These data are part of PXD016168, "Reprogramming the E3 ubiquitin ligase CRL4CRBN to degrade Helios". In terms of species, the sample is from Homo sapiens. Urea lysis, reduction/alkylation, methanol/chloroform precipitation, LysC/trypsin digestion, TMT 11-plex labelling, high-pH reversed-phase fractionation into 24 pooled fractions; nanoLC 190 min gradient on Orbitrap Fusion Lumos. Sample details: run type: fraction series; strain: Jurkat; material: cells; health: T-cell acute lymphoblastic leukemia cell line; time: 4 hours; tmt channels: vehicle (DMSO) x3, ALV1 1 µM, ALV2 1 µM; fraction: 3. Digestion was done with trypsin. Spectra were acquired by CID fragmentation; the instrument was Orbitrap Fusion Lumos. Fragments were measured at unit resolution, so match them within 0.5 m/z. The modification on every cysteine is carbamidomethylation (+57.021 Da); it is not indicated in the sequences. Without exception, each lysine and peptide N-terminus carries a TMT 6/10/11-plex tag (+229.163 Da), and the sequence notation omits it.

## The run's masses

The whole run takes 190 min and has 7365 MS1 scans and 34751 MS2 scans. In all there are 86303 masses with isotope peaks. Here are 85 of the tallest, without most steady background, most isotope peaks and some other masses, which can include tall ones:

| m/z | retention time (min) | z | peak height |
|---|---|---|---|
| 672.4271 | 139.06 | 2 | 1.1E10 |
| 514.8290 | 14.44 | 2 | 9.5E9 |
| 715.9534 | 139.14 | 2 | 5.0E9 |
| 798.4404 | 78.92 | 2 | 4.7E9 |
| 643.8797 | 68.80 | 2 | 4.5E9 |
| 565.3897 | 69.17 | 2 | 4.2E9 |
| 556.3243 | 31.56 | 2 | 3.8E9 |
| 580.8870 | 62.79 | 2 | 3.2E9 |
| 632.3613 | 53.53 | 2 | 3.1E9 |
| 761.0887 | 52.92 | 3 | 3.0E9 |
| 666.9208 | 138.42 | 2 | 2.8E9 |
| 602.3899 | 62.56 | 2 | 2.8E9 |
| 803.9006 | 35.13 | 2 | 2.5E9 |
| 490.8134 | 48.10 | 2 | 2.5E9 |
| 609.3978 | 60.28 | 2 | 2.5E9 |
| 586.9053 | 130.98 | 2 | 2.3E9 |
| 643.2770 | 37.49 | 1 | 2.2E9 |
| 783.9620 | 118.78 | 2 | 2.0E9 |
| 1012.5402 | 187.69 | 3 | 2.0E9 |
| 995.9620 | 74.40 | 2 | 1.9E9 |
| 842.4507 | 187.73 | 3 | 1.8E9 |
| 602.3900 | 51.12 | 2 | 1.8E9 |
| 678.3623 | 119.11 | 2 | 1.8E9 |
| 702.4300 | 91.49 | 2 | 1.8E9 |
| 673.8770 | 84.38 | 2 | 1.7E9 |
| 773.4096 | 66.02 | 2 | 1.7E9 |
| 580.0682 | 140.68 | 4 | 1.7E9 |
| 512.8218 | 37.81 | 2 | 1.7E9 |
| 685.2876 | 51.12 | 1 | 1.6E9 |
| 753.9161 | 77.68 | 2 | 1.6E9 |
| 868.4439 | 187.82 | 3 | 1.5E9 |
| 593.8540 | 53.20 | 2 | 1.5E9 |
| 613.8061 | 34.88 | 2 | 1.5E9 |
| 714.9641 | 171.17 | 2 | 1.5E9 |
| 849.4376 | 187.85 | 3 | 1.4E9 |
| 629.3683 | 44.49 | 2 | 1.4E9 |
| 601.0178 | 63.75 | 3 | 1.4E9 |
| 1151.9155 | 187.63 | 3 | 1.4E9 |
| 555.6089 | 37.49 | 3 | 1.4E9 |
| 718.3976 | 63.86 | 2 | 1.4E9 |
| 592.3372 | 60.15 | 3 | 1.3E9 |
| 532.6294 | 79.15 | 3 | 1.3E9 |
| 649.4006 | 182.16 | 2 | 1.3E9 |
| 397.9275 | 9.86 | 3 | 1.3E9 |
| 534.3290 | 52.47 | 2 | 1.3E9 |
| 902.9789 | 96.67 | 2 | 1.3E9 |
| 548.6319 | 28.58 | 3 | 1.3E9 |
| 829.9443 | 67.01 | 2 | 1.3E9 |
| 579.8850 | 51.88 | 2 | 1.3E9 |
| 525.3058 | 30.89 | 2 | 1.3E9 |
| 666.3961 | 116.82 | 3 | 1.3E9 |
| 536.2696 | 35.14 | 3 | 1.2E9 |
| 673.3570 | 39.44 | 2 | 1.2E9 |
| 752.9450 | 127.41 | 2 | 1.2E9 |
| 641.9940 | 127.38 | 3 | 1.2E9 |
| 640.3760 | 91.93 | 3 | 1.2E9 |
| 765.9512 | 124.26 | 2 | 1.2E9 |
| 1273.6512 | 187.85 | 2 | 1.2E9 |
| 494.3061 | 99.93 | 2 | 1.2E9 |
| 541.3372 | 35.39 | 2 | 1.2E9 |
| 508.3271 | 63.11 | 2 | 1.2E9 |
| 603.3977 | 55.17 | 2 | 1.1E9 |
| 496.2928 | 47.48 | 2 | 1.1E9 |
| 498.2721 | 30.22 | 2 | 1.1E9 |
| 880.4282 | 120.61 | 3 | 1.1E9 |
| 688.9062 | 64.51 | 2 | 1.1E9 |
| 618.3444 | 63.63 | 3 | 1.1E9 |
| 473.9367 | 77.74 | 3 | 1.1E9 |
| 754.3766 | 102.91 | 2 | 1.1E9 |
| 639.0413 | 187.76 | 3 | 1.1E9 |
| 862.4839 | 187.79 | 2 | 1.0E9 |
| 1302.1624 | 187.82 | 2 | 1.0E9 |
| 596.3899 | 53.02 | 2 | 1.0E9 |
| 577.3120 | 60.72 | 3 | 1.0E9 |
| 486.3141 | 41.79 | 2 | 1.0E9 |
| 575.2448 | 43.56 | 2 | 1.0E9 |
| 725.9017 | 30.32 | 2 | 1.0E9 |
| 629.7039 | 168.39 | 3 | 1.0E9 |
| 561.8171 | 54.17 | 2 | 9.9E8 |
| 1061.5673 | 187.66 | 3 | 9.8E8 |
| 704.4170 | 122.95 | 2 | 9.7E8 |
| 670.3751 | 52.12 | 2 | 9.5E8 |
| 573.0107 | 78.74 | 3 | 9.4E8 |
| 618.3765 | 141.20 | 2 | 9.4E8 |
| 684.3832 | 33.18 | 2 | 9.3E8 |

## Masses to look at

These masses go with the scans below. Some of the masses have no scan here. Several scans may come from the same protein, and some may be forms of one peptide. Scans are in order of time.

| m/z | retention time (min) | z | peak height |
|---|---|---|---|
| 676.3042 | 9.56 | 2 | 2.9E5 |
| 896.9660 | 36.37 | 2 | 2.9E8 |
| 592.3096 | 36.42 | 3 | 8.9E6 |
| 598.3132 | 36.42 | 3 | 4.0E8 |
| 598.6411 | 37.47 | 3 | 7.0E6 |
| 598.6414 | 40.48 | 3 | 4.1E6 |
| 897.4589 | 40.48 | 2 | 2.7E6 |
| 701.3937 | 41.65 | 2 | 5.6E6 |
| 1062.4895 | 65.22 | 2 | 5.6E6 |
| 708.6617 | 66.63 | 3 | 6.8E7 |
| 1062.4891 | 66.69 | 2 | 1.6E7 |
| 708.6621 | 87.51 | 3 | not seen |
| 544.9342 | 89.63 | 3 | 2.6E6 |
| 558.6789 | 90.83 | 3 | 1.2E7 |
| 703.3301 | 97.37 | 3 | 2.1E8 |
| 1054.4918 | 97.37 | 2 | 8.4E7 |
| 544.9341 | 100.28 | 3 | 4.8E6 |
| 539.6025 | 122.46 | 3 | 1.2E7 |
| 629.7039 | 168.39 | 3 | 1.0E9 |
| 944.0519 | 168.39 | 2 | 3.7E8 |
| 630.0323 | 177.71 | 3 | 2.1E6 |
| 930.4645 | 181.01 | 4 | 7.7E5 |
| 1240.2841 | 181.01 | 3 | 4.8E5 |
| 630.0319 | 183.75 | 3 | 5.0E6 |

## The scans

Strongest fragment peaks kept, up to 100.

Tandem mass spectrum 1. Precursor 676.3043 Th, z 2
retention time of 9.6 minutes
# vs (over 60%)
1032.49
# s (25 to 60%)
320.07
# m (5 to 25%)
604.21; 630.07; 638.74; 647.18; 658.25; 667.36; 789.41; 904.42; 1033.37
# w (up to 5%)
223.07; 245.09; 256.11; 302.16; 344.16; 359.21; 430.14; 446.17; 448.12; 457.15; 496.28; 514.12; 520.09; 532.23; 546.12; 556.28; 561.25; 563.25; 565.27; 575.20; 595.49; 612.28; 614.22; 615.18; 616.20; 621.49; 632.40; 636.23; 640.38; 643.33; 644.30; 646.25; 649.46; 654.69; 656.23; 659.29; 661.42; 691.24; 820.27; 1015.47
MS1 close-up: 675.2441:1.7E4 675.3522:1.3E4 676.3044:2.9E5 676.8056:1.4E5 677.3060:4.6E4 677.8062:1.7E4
Hits:
#1 NTSEQDQPM[Oxidation]G - 99%
Protein: Lamin-B1 (LMNB1, P20700)
Peak assignments: {"y_3": 320.07, "y_4": 448.12, "b_3": 532.23, "y_5": 563.25, "b_4-NH3": 644.30, "b_4": 661.42, "p-H2O 2+": 667.36, "b_5": 789.41, "b_6": 904.42, "b_7": 1032.49, "b_7 13C": 1033.37}

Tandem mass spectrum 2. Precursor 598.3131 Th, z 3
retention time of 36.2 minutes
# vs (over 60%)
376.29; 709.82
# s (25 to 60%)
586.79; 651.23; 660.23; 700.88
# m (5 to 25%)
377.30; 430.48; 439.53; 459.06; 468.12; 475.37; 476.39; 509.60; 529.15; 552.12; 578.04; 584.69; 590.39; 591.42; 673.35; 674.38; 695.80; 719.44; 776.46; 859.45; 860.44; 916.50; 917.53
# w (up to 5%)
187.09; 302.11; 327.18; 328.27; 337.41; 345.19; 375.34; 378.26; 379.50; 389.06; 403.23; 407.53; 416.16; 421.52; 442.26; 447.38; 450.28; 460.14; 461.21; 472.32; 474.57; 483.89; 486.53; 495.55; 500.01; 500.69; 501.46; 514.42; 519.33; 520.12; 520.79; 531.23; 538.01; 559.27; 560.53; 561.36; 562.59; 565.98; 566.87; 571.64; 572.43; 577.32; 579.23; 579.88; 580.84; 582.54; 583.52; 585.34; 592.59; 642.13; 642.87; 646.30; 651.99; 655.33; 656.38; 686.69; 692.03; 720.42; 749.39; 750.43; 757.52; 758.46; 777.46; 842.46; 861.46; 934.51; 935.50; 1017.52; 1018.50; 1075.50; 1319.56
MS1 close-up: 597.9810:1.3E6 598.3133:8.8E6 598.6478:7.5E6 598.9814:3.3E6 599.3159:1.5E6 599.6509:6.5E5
Hits:
#1 NQNSWGTGEDVK - 99%
Protein: Lamin-B1 (LMNB1, P20700)
Peak assignments: {"y_1": 376.29, "y_1 13C": 377.30, "b_6 2+ or y_7-H2O 2+": 459.06, "y_7 2+": 468.12, "y_2": 475.37, "y_2 13C": 476.39, "b_7 2+": 509.60, "b_8 2+": 538.01, "y_3": 590.39, "y_3 13C": 591.42, "b_10-H2O 2+ or b_10-NH3 2+": 651.23, "b_10 2+": 660.23, "b_4": 673.35, "b_11 2+": 709.82, "y_4": 719.44, "y_5": 776.46, "y_5 13C": 777.46, "b_5": 859.45, "y_6-NH3": 860.44, "y_6-NH3 13C": 861.46, "b_6": 916.50, "y_7-NH3": 917.53, "y_7": 934.51, "b_7": 1017.52}

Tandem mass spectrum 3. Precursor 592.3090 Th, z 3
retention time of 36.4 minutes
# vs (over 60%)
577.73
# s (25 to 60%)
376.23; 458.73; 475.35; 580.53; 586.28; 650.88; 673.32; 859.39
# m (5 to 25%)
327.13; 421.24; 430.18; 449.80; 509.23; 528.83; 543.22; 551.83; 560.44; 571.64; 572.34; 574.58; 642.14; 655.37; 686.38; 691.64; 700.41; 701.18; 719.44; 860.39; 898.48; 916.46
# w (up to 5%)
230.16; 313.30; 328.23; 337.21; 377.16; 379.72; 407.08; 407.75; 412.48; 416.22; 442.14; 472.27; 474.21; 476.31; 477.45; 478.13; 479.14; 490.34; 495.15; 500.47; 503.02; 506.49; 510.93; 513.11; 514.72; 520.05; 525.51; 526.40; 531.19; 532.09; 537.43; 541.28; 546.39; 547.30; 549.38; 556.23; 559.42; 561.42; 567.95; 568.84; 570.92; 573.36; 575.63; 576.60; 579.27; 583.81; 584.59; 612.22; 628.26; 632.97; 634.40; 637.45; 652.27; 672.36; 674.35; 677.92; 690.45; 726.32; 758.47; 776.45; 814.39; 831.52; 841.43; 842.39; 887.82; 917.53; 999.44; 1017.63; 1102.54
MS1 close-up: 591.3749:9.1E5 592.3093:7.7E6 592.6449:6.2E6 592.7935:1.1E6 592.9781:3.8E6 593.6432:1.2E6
Hits: unassigned

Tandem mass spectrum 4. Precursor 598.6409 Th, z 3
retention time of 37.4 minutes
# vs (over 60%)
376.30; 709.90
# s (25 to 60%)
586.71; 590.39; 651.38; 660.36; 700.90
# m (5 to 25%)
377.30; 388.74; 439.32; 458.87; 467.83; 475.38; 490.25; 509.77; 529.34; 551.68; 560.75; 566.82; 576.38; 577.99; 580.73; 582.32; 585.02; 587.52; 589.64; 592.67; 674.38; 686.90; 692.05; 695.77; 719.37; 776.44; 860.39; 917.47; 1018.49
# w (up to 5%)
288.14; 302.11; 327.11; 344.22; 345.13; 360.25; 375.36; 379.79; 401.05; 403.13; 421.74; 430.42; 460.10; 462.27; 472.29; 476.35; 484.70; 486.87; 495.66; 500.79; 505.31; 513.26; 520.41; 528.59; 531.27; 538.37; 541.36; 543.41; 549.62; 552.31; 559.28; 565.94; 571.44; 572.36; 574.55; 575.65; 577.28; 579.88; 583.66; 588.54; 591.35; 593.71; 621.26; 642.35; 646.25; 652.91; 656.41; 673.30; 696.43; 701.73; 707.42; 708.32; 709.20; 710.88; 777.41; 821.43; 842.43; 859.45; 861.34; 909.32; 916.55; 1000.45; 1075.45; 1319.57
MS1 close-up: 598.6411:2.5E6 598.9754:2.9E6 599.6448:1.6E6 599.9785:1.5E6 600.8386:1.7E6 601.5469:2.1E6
Relative to scan 2, the neutral mass is about 0.98 Da heavier. Recurring here: scan 2's b_10 2+, b_11 2+, y_1, y_2, y_3, y_4, y_5 and y_7 2+.
Hits:
#1 NQN[Deamidated]SWGTGEDVK - 80%
#2 N[Deamidated]QNSWGTGEDVK - 10%
Localization is not certain.
Protein: Lamin-B1 (LMNB1, P20700)
Peak assignments for the leading candidate: {"y_4 2+": 360.25, "y_1": 376.30, "y_1 13C": 377.30, "y_5 2+": 388.74, "y_6 2+": 439.32, "y_7-H2O 2+": 458.87, "y_7 2+": 467.83, "b_2": 472.29, "y_2": 475.38, "y_2 13C": 476.35, "b_7 2+": 509.77, "b_8-H2O 2+": 529.34, "b_8 2+": 538.37, "a_3": 559.28, "y_8 2+": 560.75, "y_3": 590.39, "y_3 13C": 591.35, "p-H2O 3+": 592.67, "b_10-H2O 2+": 651.38, "b_4-H2O": 656.41, "b_10 2+": 660.36, "b_4": 674.38, "b_11-H2O 2+": 700.90, "b_11 2+": 709.90, "y_4": 719.37, "y_5": 776.44, "y_5 13C": 777.41, "b_5-H2O": 842.43, "y_6-H2O": 859.45, "b_5": 860.39, "b_5 13C": 861.34, "y_7-H2O": 916.55, "b_6": 917.47, "b_7": 1018.49, "b_8": 1075.45, "b_10": 1319.57}

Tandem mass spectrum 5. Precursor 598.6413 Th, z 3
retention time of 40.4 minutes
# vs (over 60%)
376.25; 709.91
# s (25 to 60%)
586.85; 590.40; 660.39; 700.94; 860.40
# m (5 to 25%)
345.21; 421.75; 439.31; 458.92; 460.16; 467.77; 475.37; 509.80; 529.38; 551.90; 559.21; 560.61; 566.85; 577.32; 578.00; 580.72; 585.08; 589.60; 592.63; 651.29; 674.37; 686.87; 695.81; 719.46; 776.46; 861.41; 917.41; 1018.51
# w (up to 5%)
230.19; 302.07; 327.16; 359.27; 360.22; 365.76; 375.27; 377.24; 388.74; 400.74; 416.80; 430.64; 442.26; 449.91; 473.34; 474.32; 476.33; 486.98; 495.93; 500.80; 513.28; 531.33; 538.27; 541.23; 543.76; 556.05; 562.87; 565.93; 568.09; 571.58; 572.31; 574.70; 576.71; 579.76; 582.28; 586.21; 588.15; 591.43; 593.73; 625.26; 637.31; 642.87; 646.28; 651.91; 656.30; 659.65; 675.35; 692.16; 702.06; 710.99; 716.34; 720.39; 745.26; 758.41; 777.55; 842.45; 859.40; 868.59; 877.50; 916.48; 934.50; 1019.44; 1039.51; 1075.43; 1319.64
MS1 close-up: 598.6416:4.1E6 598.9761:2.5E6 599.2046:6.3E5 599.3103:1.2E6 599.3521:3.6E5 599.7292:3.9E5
Against scan 2, the neutral mass is about 0.98 Da heavier. Shared peaks include that scan's b_11 2+, y_1, y_2, y_3, y_4, y_5, y_7 and y_7 2+.
Hits:
#1 N[Deamidated]QNSWGTGEDVK - 90%
Protein: Lamin-B1 (LMNB1, P20700)
Peak assignments: {"b_1": 345.21, "y_1": 376.25, "y_1 13C": 377.24, "y_5 2+": 388.74, "y_6 2+": 439.31, "y_7-H2O 2+": 458.92, "y_7 2+": 467.77, "b_2": 473.34, "y_2": 475.37, "y_2 13C": 476.33, "b_7-H2O 2+": 500.80, "b_7 2+": 509.80, "b_8-H2O 2+": 529.38, "b_8 2+": 538.27, "y_8 2+": 560.61, "y_3": 590.40, "y_3 13C": 591.43, "p-H2O 3+": 592.63, "b_10-H2O 2+": 651.29, "b_4-H2O": 656.30, "b_10 2+": 660.39, "b_4": 674.37, "b_4 13C": 675.35, "b_11-H2O 2+": 700.94, "b_11 2+": 709.91, "y_4": 719.46, "y_4 13C": 720.39, "y_5": 776.46, "y_5 13C": 777.55, "b_5-H2O": 842.45, "b_5": 860.40, "b_5 13C": 861.41, "y_6": 877.50, "y_7-H2O": 916.48, "b_6": 917.41, "y_7": 934.50, "b_7": 1018.51, "b_7 13C": 1019.44, "b_8": 1075.43, "b_10": 1319.64}

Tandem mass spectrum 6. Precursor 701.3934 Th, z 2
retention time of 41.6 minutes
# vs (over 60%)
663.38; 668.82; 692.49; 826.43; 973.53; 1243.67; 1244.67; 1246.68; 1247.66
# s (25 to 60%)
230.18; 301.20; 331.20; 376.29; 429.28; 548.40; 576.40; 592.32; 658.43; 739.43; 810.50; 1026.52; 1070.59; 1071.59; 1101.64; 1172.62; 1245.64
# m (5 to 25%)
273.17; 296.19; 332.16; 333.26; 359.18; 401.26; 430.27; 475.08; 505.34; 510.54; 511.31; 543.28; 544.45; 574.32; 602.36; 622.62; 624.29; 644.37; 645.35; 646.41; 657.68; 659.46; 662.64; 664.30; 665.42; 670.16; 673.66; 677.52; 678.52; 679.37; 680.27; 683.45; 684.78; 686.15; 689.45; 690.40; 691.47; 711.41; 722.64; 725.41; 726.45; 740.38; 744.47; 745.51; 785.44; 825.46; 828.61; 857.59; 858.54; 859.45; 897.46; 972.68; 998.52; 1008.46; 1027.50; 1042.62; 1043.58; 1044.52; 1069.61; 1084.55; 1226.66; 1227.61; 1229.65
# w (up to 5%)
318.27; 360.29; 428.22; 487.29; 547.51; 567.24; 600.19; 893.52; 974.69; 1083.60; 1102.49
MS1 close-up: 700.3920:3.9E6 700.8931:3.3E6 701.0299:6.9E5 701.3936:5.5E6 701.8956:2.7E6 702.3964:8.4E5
Hits:
#1 AQFYASEK - 99%
Protein: Mitochondrial nucleoid-associated protein 1 (MTNAP1, Q9BSJ5)
Peak assignments: {"a_1": 273.17, "b_1": 301.20, "y_1": 376.29, "a_2": 401.26, "b_2": 429.28, "b_2 13C": 430.27, "y_2": 505.34, "a_3": 548.40, "y_3-H2O": 574.32, "b_3": 576.40, "y_3": 592.32, "y_4-H2O": 645.35, "y_4": 663.38, "y_4 13C": 664.30, "p-H2O 2+": 692.49, "a_4": 711.41, "b_4": 739.43, "b_4 13C": 740.38, "b_5": 810.50, "y_5": 826.43, "b_6": 897.46, "y_6": 973.53, "y_6 13C": 974.69, "a_7": 998.52, "b_7-H2O": 1008.46, "b_7": 1026.52, "b_7 13C": 1027.50, "y_7-H2O": 1083.60, "y_7-NH3": 1084.55, "y_7": 1101.64, "y_7 13C": 1102.49}

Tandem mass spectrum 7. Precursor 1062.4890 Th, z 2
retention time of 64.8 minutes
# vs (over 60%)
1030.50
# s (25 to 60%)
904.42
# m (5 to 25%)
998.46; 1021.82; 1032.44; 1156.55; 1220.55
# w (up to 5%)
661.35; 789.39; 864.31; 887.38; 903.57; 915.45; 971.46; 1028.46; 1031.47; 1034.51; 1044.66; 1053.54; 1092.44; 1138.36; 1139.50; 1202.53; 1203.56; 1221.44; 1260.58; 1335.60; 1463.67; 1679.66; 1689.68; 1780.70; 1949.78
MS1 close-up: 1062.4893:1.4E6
Compared with scan 1, the neutral mass is about 772.37 Da heavier. The peaks in common include that scan's b_4, b_6 and b_7. Shifted by that mass: that scan's y_3 to 1092.44 (y_9 here), y_4 to 1220.55 (y_10 here).
Hits:
#1 NTSEQDQPMGGWEM[Oxidation]IR - 99%
Protein: Lamin-B1 (LMNB1, P20700)
Peak assignments: {"b_4": 661.35, "y_7": 864.31, "b_6-NH3": 887.38, "b_6": 904.42, "b_7": 1032.44, "y_9": 1092.44, "y_10-H2O": 1202.53, "y_10-NH3": 1203.56, "y_10": 1220.55, "y_10 13C": 1221.44, "b_9": 1260.58, "b_13": 1689.68, "b_15": 1949.78}

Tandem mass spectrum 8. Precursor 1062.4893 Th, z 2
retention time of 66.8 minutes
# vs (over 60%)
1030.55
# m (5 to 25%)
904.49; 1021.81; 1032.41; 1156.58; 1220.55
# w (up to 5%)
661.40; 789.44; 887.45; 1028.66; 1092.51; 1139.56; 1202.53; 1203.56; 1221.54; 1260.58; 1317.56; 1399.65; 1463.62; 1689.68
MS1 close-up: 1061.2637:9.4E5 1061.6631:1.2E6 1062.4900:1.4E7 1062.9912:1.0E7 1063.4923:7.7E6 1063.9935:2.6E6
The same precursor as scan 7, but 2 min later. Recurring here: that scan's b_4, b_6, b_7, b_9, b_13, y_9 and y_10.
Hits:
#1 NTSEQDQPMGGWEM[Oxidation]IR - 90%
Protein: Lamin-B1 (LMNB1, P20700)
Peak assignments: {"b_4": 661.40, "b_6-NH3": 887.45, "b_6": 904.49, "b_7": 1032.41, "y_9": 1092.51, "y_10-H2O": 1202.53, "y_10-NH3": 1203.56, "y_10": 1220.55, "y_10 13C": 1221.54, "b_9": 1260.58, "y_12": 1463.62, "b_13": 1689.68}

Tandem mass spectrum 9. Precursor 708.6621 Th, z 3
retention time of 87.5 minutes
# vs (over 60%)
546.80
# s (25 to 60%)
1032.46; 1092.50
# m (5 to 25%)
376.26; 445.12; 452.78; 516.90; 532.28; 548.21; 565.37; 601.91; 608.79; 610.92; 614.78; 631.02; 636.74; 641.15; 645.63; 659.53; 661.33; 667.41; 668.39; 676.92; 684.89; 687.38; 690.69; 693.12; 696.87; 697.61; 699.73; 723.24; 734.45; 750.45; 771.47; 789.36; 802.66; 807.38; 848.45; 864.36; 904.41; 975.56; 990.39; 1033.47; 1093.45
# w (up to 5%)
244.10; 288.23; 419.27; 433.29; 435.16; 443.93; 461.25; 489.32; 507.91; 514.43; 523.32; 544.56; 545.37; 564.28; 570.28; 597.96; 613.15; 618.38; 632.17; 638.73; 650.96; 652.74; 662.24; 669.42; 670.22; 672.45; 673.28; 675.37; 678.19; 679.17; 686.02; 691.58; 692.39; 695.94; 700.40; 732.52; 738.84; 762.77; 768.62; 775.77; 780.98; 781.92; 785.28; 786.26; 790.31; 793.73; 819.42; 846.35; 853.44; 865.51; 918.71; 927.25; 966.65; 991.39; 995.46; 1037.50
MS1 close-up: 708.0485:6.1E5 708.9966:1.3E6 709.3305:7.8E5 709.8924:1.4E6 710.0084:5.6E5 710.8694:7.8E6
The same neutral mass as scan 8, in a different charge state, but 21 min later. Recurring here: scan 8's b_4, b_6, b_7 and y_9.
Hits:
#1 NTSEQDQPMGGWEM[Oxidation]IR - 95%
Protein: Lamin-B1 (LMNB1, P20700)
Peak assignments: {"y_2": 288.23, "y_3": 435.16, "b_7 2+": 516.90, "b_3": 532.28, "y_9 2+": 546.80, "y_4": 564.28, "b_8 2+": 565.37, "y_10 2+": 610.92, "b_10 2+ or y_11-H2O 2+": 659.53, "b_4": 661.33, "b_4 13C": 662.24, "b_5": 789.36, "y_6": 807.38, "y_7-H2O": 846.35, "y_7": 864.36, "y_7 13C": 865.51, "b_6": 904.41, "b_15 2+": 975.56, "y_8": 995.46, "b_7": 1032.46, "b_7 13C": 1033.47, "y_9": 1092.50, "y_9 13C": 1093.45}

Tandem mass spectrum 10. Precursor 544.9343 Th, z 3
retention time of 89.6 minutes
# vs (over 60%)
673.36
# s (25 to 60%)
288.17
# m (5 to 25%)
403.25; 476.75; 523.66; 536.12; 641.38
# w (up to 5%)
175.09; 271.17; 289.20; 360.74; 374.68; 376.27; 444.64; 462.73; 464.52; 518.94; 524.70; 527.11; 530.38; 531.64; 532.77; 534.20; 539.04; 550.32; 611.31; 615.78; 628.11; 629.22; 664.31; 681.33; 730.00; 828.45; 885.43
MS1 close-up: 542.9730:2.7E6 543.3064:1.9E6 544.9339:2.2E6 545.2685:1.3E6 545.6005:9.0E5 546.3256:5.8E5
Hits:
#1 AYM[Oxidation]HGFFMDIR - 99%
Protein: Nucleolar protein 10 (NOL10, Q9BSC4)
Peak assignments: {"y_2": 288.17, "b_4 2+": 374.68, "b_6 2+": 476.75, "b_7 2+": 550.32, "b_3": 611.31, "b_9 2+": 673.36, "y_5": 681.33, "y_6": 828.45, "y_7": 885.43}

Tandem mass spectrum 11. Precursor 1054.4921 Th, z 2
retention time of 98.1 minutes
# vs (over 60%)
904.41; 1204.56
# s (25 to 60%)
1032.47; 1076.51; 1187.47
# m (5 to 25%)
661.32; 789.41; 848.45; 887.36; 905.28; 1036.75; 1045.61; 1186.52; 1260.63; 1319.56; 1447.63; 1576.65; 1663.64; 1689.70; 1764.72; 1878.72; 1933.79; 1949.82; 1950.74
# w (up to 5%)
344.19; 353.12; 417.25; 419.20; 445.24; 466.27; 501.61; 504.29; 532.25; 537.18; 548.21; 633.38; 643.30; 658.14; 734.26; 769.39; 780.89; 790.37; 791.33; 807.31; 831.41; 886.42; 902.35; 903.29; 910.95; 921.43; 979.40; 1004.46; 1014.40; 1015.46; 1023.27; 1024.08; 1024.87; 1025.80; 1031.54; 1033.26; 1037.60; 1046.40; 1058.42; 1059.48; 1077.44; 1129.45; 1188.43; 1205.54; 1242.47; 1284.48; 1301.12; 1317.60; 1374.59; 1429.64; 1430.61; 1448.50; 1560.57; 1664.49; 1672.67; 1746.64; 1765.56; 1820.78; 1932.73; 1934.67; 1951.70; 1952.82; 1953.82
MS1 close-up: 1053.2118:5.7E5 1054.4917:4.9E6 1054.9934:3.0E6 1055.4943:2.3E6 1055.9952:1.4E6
Relative to scan 7, this peptide measures about 15.99 Da lighter. The peaks in common include that scan's b_4, b_6, b_7, b_9 and b_13. Shifted by that mass: that scan's b_15 to 1933.79, y_7 to 848.45, y_9 to 1076.51, y_10 to 1204.56.
Hits:
#1 NTSEQDQPMGGWEMIR - 99%
Protein: Lamin-B1 (LMNB1, P20700)
Peak assignments: {"b_1": 344.19, "a_2": 417.25, "y_3": 419.20, "b_2": 445.24, "a_3": 504.29, "b_3": 532.25, "y_4": 548.21, "a_4": 633.38, "b_4-H2O": 643.30, "b_4": 661.32, "y_5": 734.26, "b_5": 789.41, "b_5 13C": 790.37, "y_6": 791.33, "y_7": 848.45, "b_6-H2O": 886.42, "b_6-NH3": 887.36, "b_6": 904.41, "b_6 13C": 905.28, "y_8": 979.40, "a_7": 1004.46, "b_7-NH3": 1015.46, "b_7": 1032.47, "p-H2O 2+": 1045.61, "y_9": 1076.51, "y_9 13C": 1077.44, "y_10-H2O": 1186.52, "y_10-NH3": 1187.47, "y_10-NH3 13C": 1188.43, "y_10": 1204.56, "y_10 13C": 1205.54, "b_9": 1260.63, "b_10": 1317.60, "y_11": 1319.56, "b_11": 1374.59, "y_12-H2O": 1429.64, "y_12-NH3": 1430.61, "y_12": 1447.63, "y_12 13C": 1448.50, "b_12": 1560.57, "y_13": 1576.65, "y_14": 1663.64, "y_14 13C": 1664.49, "b_13": 1689.70, "y_15": 1764.72, "y_15 13C": 1765.56, "b_14": 1820.78, "b_15": 1933.79, "b_15 13C": 1934.67}

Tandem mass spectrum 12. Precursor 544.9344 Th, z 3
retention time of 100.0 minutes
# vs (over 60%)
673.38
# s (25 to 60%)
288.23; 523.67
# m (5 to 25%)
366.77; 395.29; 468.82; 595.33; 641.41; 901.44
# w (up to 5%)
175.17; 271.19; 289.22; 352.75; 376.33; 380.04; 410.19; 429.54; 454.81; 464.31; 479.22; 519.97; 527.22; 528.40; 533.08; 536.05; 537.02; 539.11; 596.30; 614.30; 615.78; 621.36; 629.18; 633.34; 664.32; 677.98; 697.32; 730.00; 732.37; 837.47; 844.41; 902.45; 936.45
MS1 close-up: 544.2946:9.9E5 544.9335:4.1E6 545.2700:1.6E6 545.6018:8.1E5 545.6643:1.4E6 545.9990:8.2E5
Hits:
#1 AYMHGFFM[Oxidation]DIR - 99%
Protein: Nucleolar protein 10 (NOL10, Q9BSC4)
Peak assignments: {"y_2": 288.23, "b_4 2+": 366.77, "b_5 2+": 395.29, "b_6 2+": 468.82, "y_8 2+": 519.97, "b_3": 595.33, "b_3 13C": 596.30, "b_8 2+": 615.78, "b_9-H2O 2+": 664.32, "b_9 2+": 673.38, "y_5": 697.32, "b_4": 732.37, "y_6": 844.41, "y_7": 901.44, "y_7 13C": 902.45, "b_6": 936.45}

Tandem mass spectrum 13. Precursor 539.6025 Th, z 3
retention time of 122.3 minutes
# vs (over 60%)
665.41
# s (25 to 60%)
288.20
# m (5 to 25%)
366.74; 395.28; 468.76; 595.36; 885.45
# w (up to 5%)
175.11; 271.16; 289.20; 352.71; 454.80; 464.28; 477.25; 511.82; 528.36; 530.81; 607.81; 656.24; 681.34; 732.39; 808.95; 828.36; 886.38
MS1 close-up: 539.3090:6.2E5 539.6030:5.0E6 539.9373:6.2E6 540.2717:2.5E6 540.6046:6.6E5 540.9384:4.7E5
Against scan 10, this peptide measures about 16.00 Da lighter. Shared peaks include scan 10's y_2, y_5, y_6 and y_7. Moved by the same mass, divided by the ion's charge: that scan's b_3 to 595.36, b_4 2+ to 366.74, b_6 2+ to 468.76, b_9 2+ to 665.41.
Hits:
#1 AYMHGFFMDIR - 99%
Protein: Nucleolar protein 10 (NOL10, Q9BSC4)
Peak assignments: {"y_1": 175.11, "y_2": 288.20, "b_4 2+": 366.74, "b_5 2+": 395.28, "b_2": 464.28, "b_6 2+": 468.76, "b_3": 595.36, "b_9 2+": 665.41, "y_5": 681.34, "b_4": 732.39, "y_6": 828.36, "y_7": 885.45, "y_7 13C": 886.38}

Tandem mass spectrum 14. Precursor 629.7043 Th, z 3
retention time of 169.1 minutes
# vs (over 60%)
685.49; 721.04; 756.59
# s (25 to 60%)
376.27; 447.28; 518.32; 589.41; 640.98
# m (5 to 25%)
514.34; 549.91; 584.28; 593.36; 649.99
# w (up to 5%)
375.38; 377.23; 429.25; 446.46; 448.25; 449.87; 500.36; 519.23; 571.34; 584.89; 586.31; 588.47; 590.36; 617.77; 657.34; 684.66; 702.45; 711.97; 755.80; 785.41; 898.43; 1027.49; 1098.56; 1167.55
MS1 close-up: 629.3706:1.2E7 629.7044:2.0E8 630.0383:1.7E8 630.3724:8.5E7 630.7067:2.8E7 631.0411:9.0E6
Hits:
#1 DQIAQLEASLAAAK - 99%
Protein: Lamin-B1 (LMNB1, P20700)
Peak assignments: {"y_1": 376.27, "y_1 13C": 377.23, "y_2-H2O": 429.25, "y_2": 447.28, "y_2 13C": 448.25, "b_6 2+": 449.87, "y_3-H2O": 500.36, "b_7 2+": 514.34, "y_3": 518.32, "y_3 13C": 519.23, "b_8 2+": 549.91, "y_4-H2O": 571.34, "b_9-H2O 2+": 584.28, "b_3": 586.31, "y_4": 589.41, "y_4 13C": 590.36, "b_9 2+": 593.36, "b_10-H2O 2+": 640.98, "b_10 2+": 649.99, "b_4": 657.34, "b_11 2+": 685.49, "y_5": 702.45, "b_12 2+": 721.04, "b_13 2+": 756.59, "b_5": 785.41, "b_6": 898.43, "b_8": 1098.56, "b_9-H2O": 1167.55}

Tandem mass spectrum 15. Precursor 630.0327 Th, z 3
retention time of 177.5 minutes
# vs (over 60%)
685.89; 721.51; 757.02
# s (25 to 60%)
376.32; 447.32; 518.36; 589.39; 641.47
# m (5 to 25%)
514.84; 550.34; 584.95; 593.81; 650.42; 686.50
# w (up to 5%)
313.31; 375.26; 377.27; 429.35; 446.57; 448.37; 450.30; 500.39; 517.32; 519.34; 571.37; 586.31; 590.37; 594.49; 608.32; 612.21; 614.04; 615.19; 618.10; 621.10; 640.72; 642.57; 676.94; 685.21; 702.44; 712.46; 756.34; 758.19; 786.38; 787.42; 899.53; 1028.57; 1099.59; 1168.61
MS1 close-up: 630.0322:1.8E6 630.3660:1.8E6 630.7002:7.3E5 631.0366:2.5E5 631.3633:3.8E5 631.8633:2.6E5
Against scan 14, this peptide measures about 0.99 Da heavier. The peaks in common include scan 14's b_10 2+, b_11 2+, b_12 2+, b_13 2+, y_1, y_2, y_3 and y_4.
Hits:
#1 DQIAQ[Deamidated]LEASLAAAK - 85%
#2 DQ[Deamidated]IAQLEASLAAAK - 10%
Localization is not certain.
Protein: Lamin-B1 (LMNB1, P20700)
Peak assignments for the leading candidate: {"y_1": 376.32, "y_1 13C": 377.27, "y_2-H2O": 429.35, "y_2": 447.32, "y_2 13C": 448.37, "b_6 2+": 450.30, "y_3-H2O": 500.39, "b_7 2+": 514.84, "y_3": 518.36, "y_3 13C": 519.34, "b_8 2+": 550.34, "y_4-H2O": 571.37, "b_9-H2O 2+": 584.95, "y_4": 589.39, "y_4 13C": 590.37, "b_9 2+": 593.81, "b_10-H2O 2+": 641.47, "b_10 2+": 650.42, "b_11 2+": 685.89, "b_12 2+": 721.51, "b_13 2+": 757.02, "b_5": 786.38, "b_5 13C": 787.42, "b_6": 899.53, "b_7": 1028.57, "b_8": 1099.59, "b_9-H2O": 1168.61}

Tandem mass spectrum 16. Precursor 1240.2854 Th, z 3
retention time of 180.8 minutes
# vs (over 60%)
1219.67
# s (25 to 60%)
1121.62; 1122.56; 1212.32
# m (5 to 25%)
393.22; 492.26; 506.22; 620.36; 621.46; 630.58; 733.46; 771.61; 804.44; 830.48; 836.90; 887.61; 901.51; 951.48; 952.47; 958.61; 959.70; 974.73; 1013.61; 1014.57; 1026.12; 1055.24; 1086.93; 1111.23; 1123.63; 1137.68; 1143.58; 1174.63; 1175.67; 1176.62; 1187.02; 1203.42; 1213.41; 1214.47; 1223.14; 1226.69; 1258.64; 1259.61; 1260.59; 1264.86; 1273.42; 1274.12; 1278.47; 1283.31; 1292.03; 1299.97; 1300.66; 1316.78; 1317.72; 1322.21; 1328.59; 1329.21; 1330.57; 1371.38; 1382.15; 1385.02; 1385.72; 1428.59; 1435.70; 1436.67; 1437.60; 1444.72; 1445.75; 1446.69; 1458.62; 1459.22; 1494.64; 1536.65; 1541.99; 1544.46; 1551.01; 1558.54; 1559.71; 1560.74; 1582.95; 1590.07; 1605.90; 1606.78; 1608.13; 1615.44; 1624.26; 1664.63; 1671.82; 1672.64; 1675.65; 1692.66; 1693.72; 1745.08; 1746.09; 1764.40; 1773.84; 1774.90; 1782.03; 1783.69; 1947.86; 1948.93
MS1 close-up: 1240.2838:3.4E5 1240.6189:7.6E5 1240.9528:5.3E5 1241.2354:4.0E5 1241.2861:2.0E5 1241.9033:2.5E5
Hits:
#1 YLNPLQTDAAENNVCDINSVHGLFATGTIEGR - 99%
Protein: Nucleolar protein 10 (NOL10, Q9BSC4)
Peak assignments: {"b_1": 393.22, "b_2": 506.22, "b_3": 620.36, "y_7": 733.46, "y_8": 804.44, "b_5": 830.48, "y_16 2+": 836.90, "y_9": 951.48, "y_9 13C": 952.47, "b_6": 958.61, "y_19-H2O 2+": 1014.57, "y_11": 1121.62, "y_11 13C": 1122.56, "y_21 2+": 1137.68, "b_8": 1174.63, "b_8 13C": 1175.67, "y_12": 1258.64, "y_12 13C": 1259.61, "y_24 2+": 1273.42, "b_21 2+": 1299.97, "b_10": 1316.78, "b_10 13C": 1317.72, "b_22 2+": 1328.59, "y_25 2+": 1330.57, "y_14": 1444.72, "b_11": 1445.75, "b_11 13C": 1446.69, "b_26 2+": 1544.46, "b_12": 1559.71, "y_16": 1671.82, "y_16 13C": 1672.64}

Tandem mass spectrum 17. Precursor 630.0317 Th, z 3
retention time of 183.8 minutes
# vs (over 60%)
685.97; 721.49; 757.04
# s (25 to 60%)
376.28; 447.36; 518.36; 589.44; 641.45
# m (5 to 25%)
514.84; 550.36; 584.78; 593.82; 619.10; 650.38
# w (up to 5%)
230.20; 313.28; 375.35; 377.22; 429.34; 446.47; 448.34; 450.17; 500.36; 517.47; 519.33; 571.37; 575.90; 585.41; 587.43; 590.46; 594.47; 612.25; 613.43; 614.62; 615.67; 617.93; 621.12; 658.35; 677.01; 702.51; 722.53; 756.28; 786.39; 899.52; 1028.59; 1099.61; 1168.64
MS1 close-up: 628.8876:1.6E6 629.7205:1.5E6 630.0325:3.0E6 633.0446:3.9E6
Same precursor as scan 15, but 6 min later. A modification may sit on another residue here, which would move the fragments between the two sites. Shared peaks include that scan's b_10 2+, b_11 2+, b_12 2+, b_13 2+, y_1, y_2, y_3 and y_4.
Hits:
#1 DQ[Deamidated]IAQLEASLAAAK - 95%
Protein: Lamin-B1 (LMNB1, P20700)
Peak assignments: {"y_1": 376.28, "y_1 13C": 377.22, "y_2-H2O": 429.34, "y_2": 447.36, "y_2 13C": 448.34, "y_3-H2O": 500.36, "b_7 2+": 514.84, "y_3": 518.36, "y_3 13C": 519.33, "b_8 2+": 550.36, "y_4-H2O": 571.37, "b_9-H2O 2+": 584.78, "y_4": 589.44, "y_4 13C": 590.46, "b_9 2+": 593.82, "b_10-H2O 2+": 641.45, "b_10 2+": 650.38, "b_4": 658.35, "b_11-H2O 2+": 677.01, "b_11 2+": 685.97, "y_5": 702.51, "b_12 2+": 721.49, "b_13 2+": 757.04, "b_5": 786.39, "b_6": 899.52, "b_7": 1028.59, "b_8": 1099.61, "b_9-H2O": 1168.64}

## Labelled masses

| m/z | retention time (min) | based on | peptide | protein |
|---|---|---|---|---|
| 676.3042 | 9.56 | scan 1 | NTSEQDQPM[Oxidation]G | LMNB1 |
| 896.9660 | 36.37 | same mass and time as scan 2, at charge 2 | NQNSWGTGEDVK | LMNB1 |
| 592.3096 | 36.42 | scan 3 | not assigned | - |
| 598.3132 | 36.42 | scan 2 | NQNSWGTGEDVK | LMNB1 |
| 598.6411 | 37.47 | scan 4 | NQN[Deamidated]SWGTGEDVK (site uncertain) | LMNB1 |
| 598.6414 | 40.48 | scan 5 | N[Deamidated]QNSWGTGEDVK | LMNB1 |
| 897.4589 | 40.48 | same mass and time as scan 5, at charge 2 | N[Deamidated]QNSWGTGEDVK | LMNB1 |
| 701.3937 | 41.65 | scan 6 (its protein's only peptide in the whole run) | AQFYASEK | MTNAP1 (rests on one peptide) |
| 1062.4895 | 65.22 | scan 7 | NTSEQDQPMGGWEM[Oxidation]IR | LMNB1 |
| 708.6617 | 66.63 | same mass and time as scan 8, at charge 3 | NTSEQDQPMGGWEM[Oxidation]IR | LMNB1 |
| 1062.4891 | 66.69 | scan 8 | NTSEQDQPMGGWEM[Oxidation]IR | LMNB1 |
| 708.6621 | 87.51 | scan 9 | NTSEQDQPMGGWEM[Oxidation]IR | LMNB1 |
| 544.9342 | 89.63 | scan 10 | AYM[Oxidation]HGFFMDIR | NOL10 |
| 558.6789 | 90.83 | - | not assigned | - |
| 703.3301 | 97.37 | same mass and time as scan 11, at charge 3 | NTSEQDQPMGGWEMIR | LMNB1 |
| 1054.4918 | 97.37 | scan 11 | NTSEQDQPMGGWEMIR | LMNB1 |
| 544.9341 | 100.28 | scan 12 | AYMHGFFM[Oxidation]DIR | NOL10 |
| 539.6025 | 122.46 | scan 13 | AYMHGFFMDIR | NOL10 |
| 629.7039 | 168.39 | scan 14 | DQIAQLEASLAAAK | LMNB1 |
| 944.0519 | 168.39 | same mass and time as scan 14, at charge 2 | DQIAQLEASLAAAK | LMNB1 |
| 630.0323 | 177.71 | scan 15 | DQIAQ[Deamidated]LEASLAAAK (site uncertain) | LMNB1 |
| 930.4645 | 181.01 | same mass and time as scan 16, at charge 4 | YLNPLQTDAAENNVCDINSVHGLFATGTIEGR | NOL10 |
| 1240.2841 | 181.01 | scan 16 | YLNPLQTDAAENNVCDINSVHGLFATGTIEGR | NOL10 |
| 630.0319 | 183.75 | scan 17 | DQ[Deamidated]IAQLEASLAAAK | LMNB1 |

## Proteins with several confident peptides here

- Scans 1, 2, 4, 5, 7, 8, 9, 11, 14, 15 and 17: 4 peptides of Lamin-B1 (LMNB1, P20700). These scans cover residues 168-181, 458-473 and 517-528 of its 586 residues.
- Scans 10, 12, 13 and 16: 2 peptides of Nucleolar protein 10 (NOL10, Q9BSC4). These scans cover residues 168-199 and 397-407 of its 688 residues.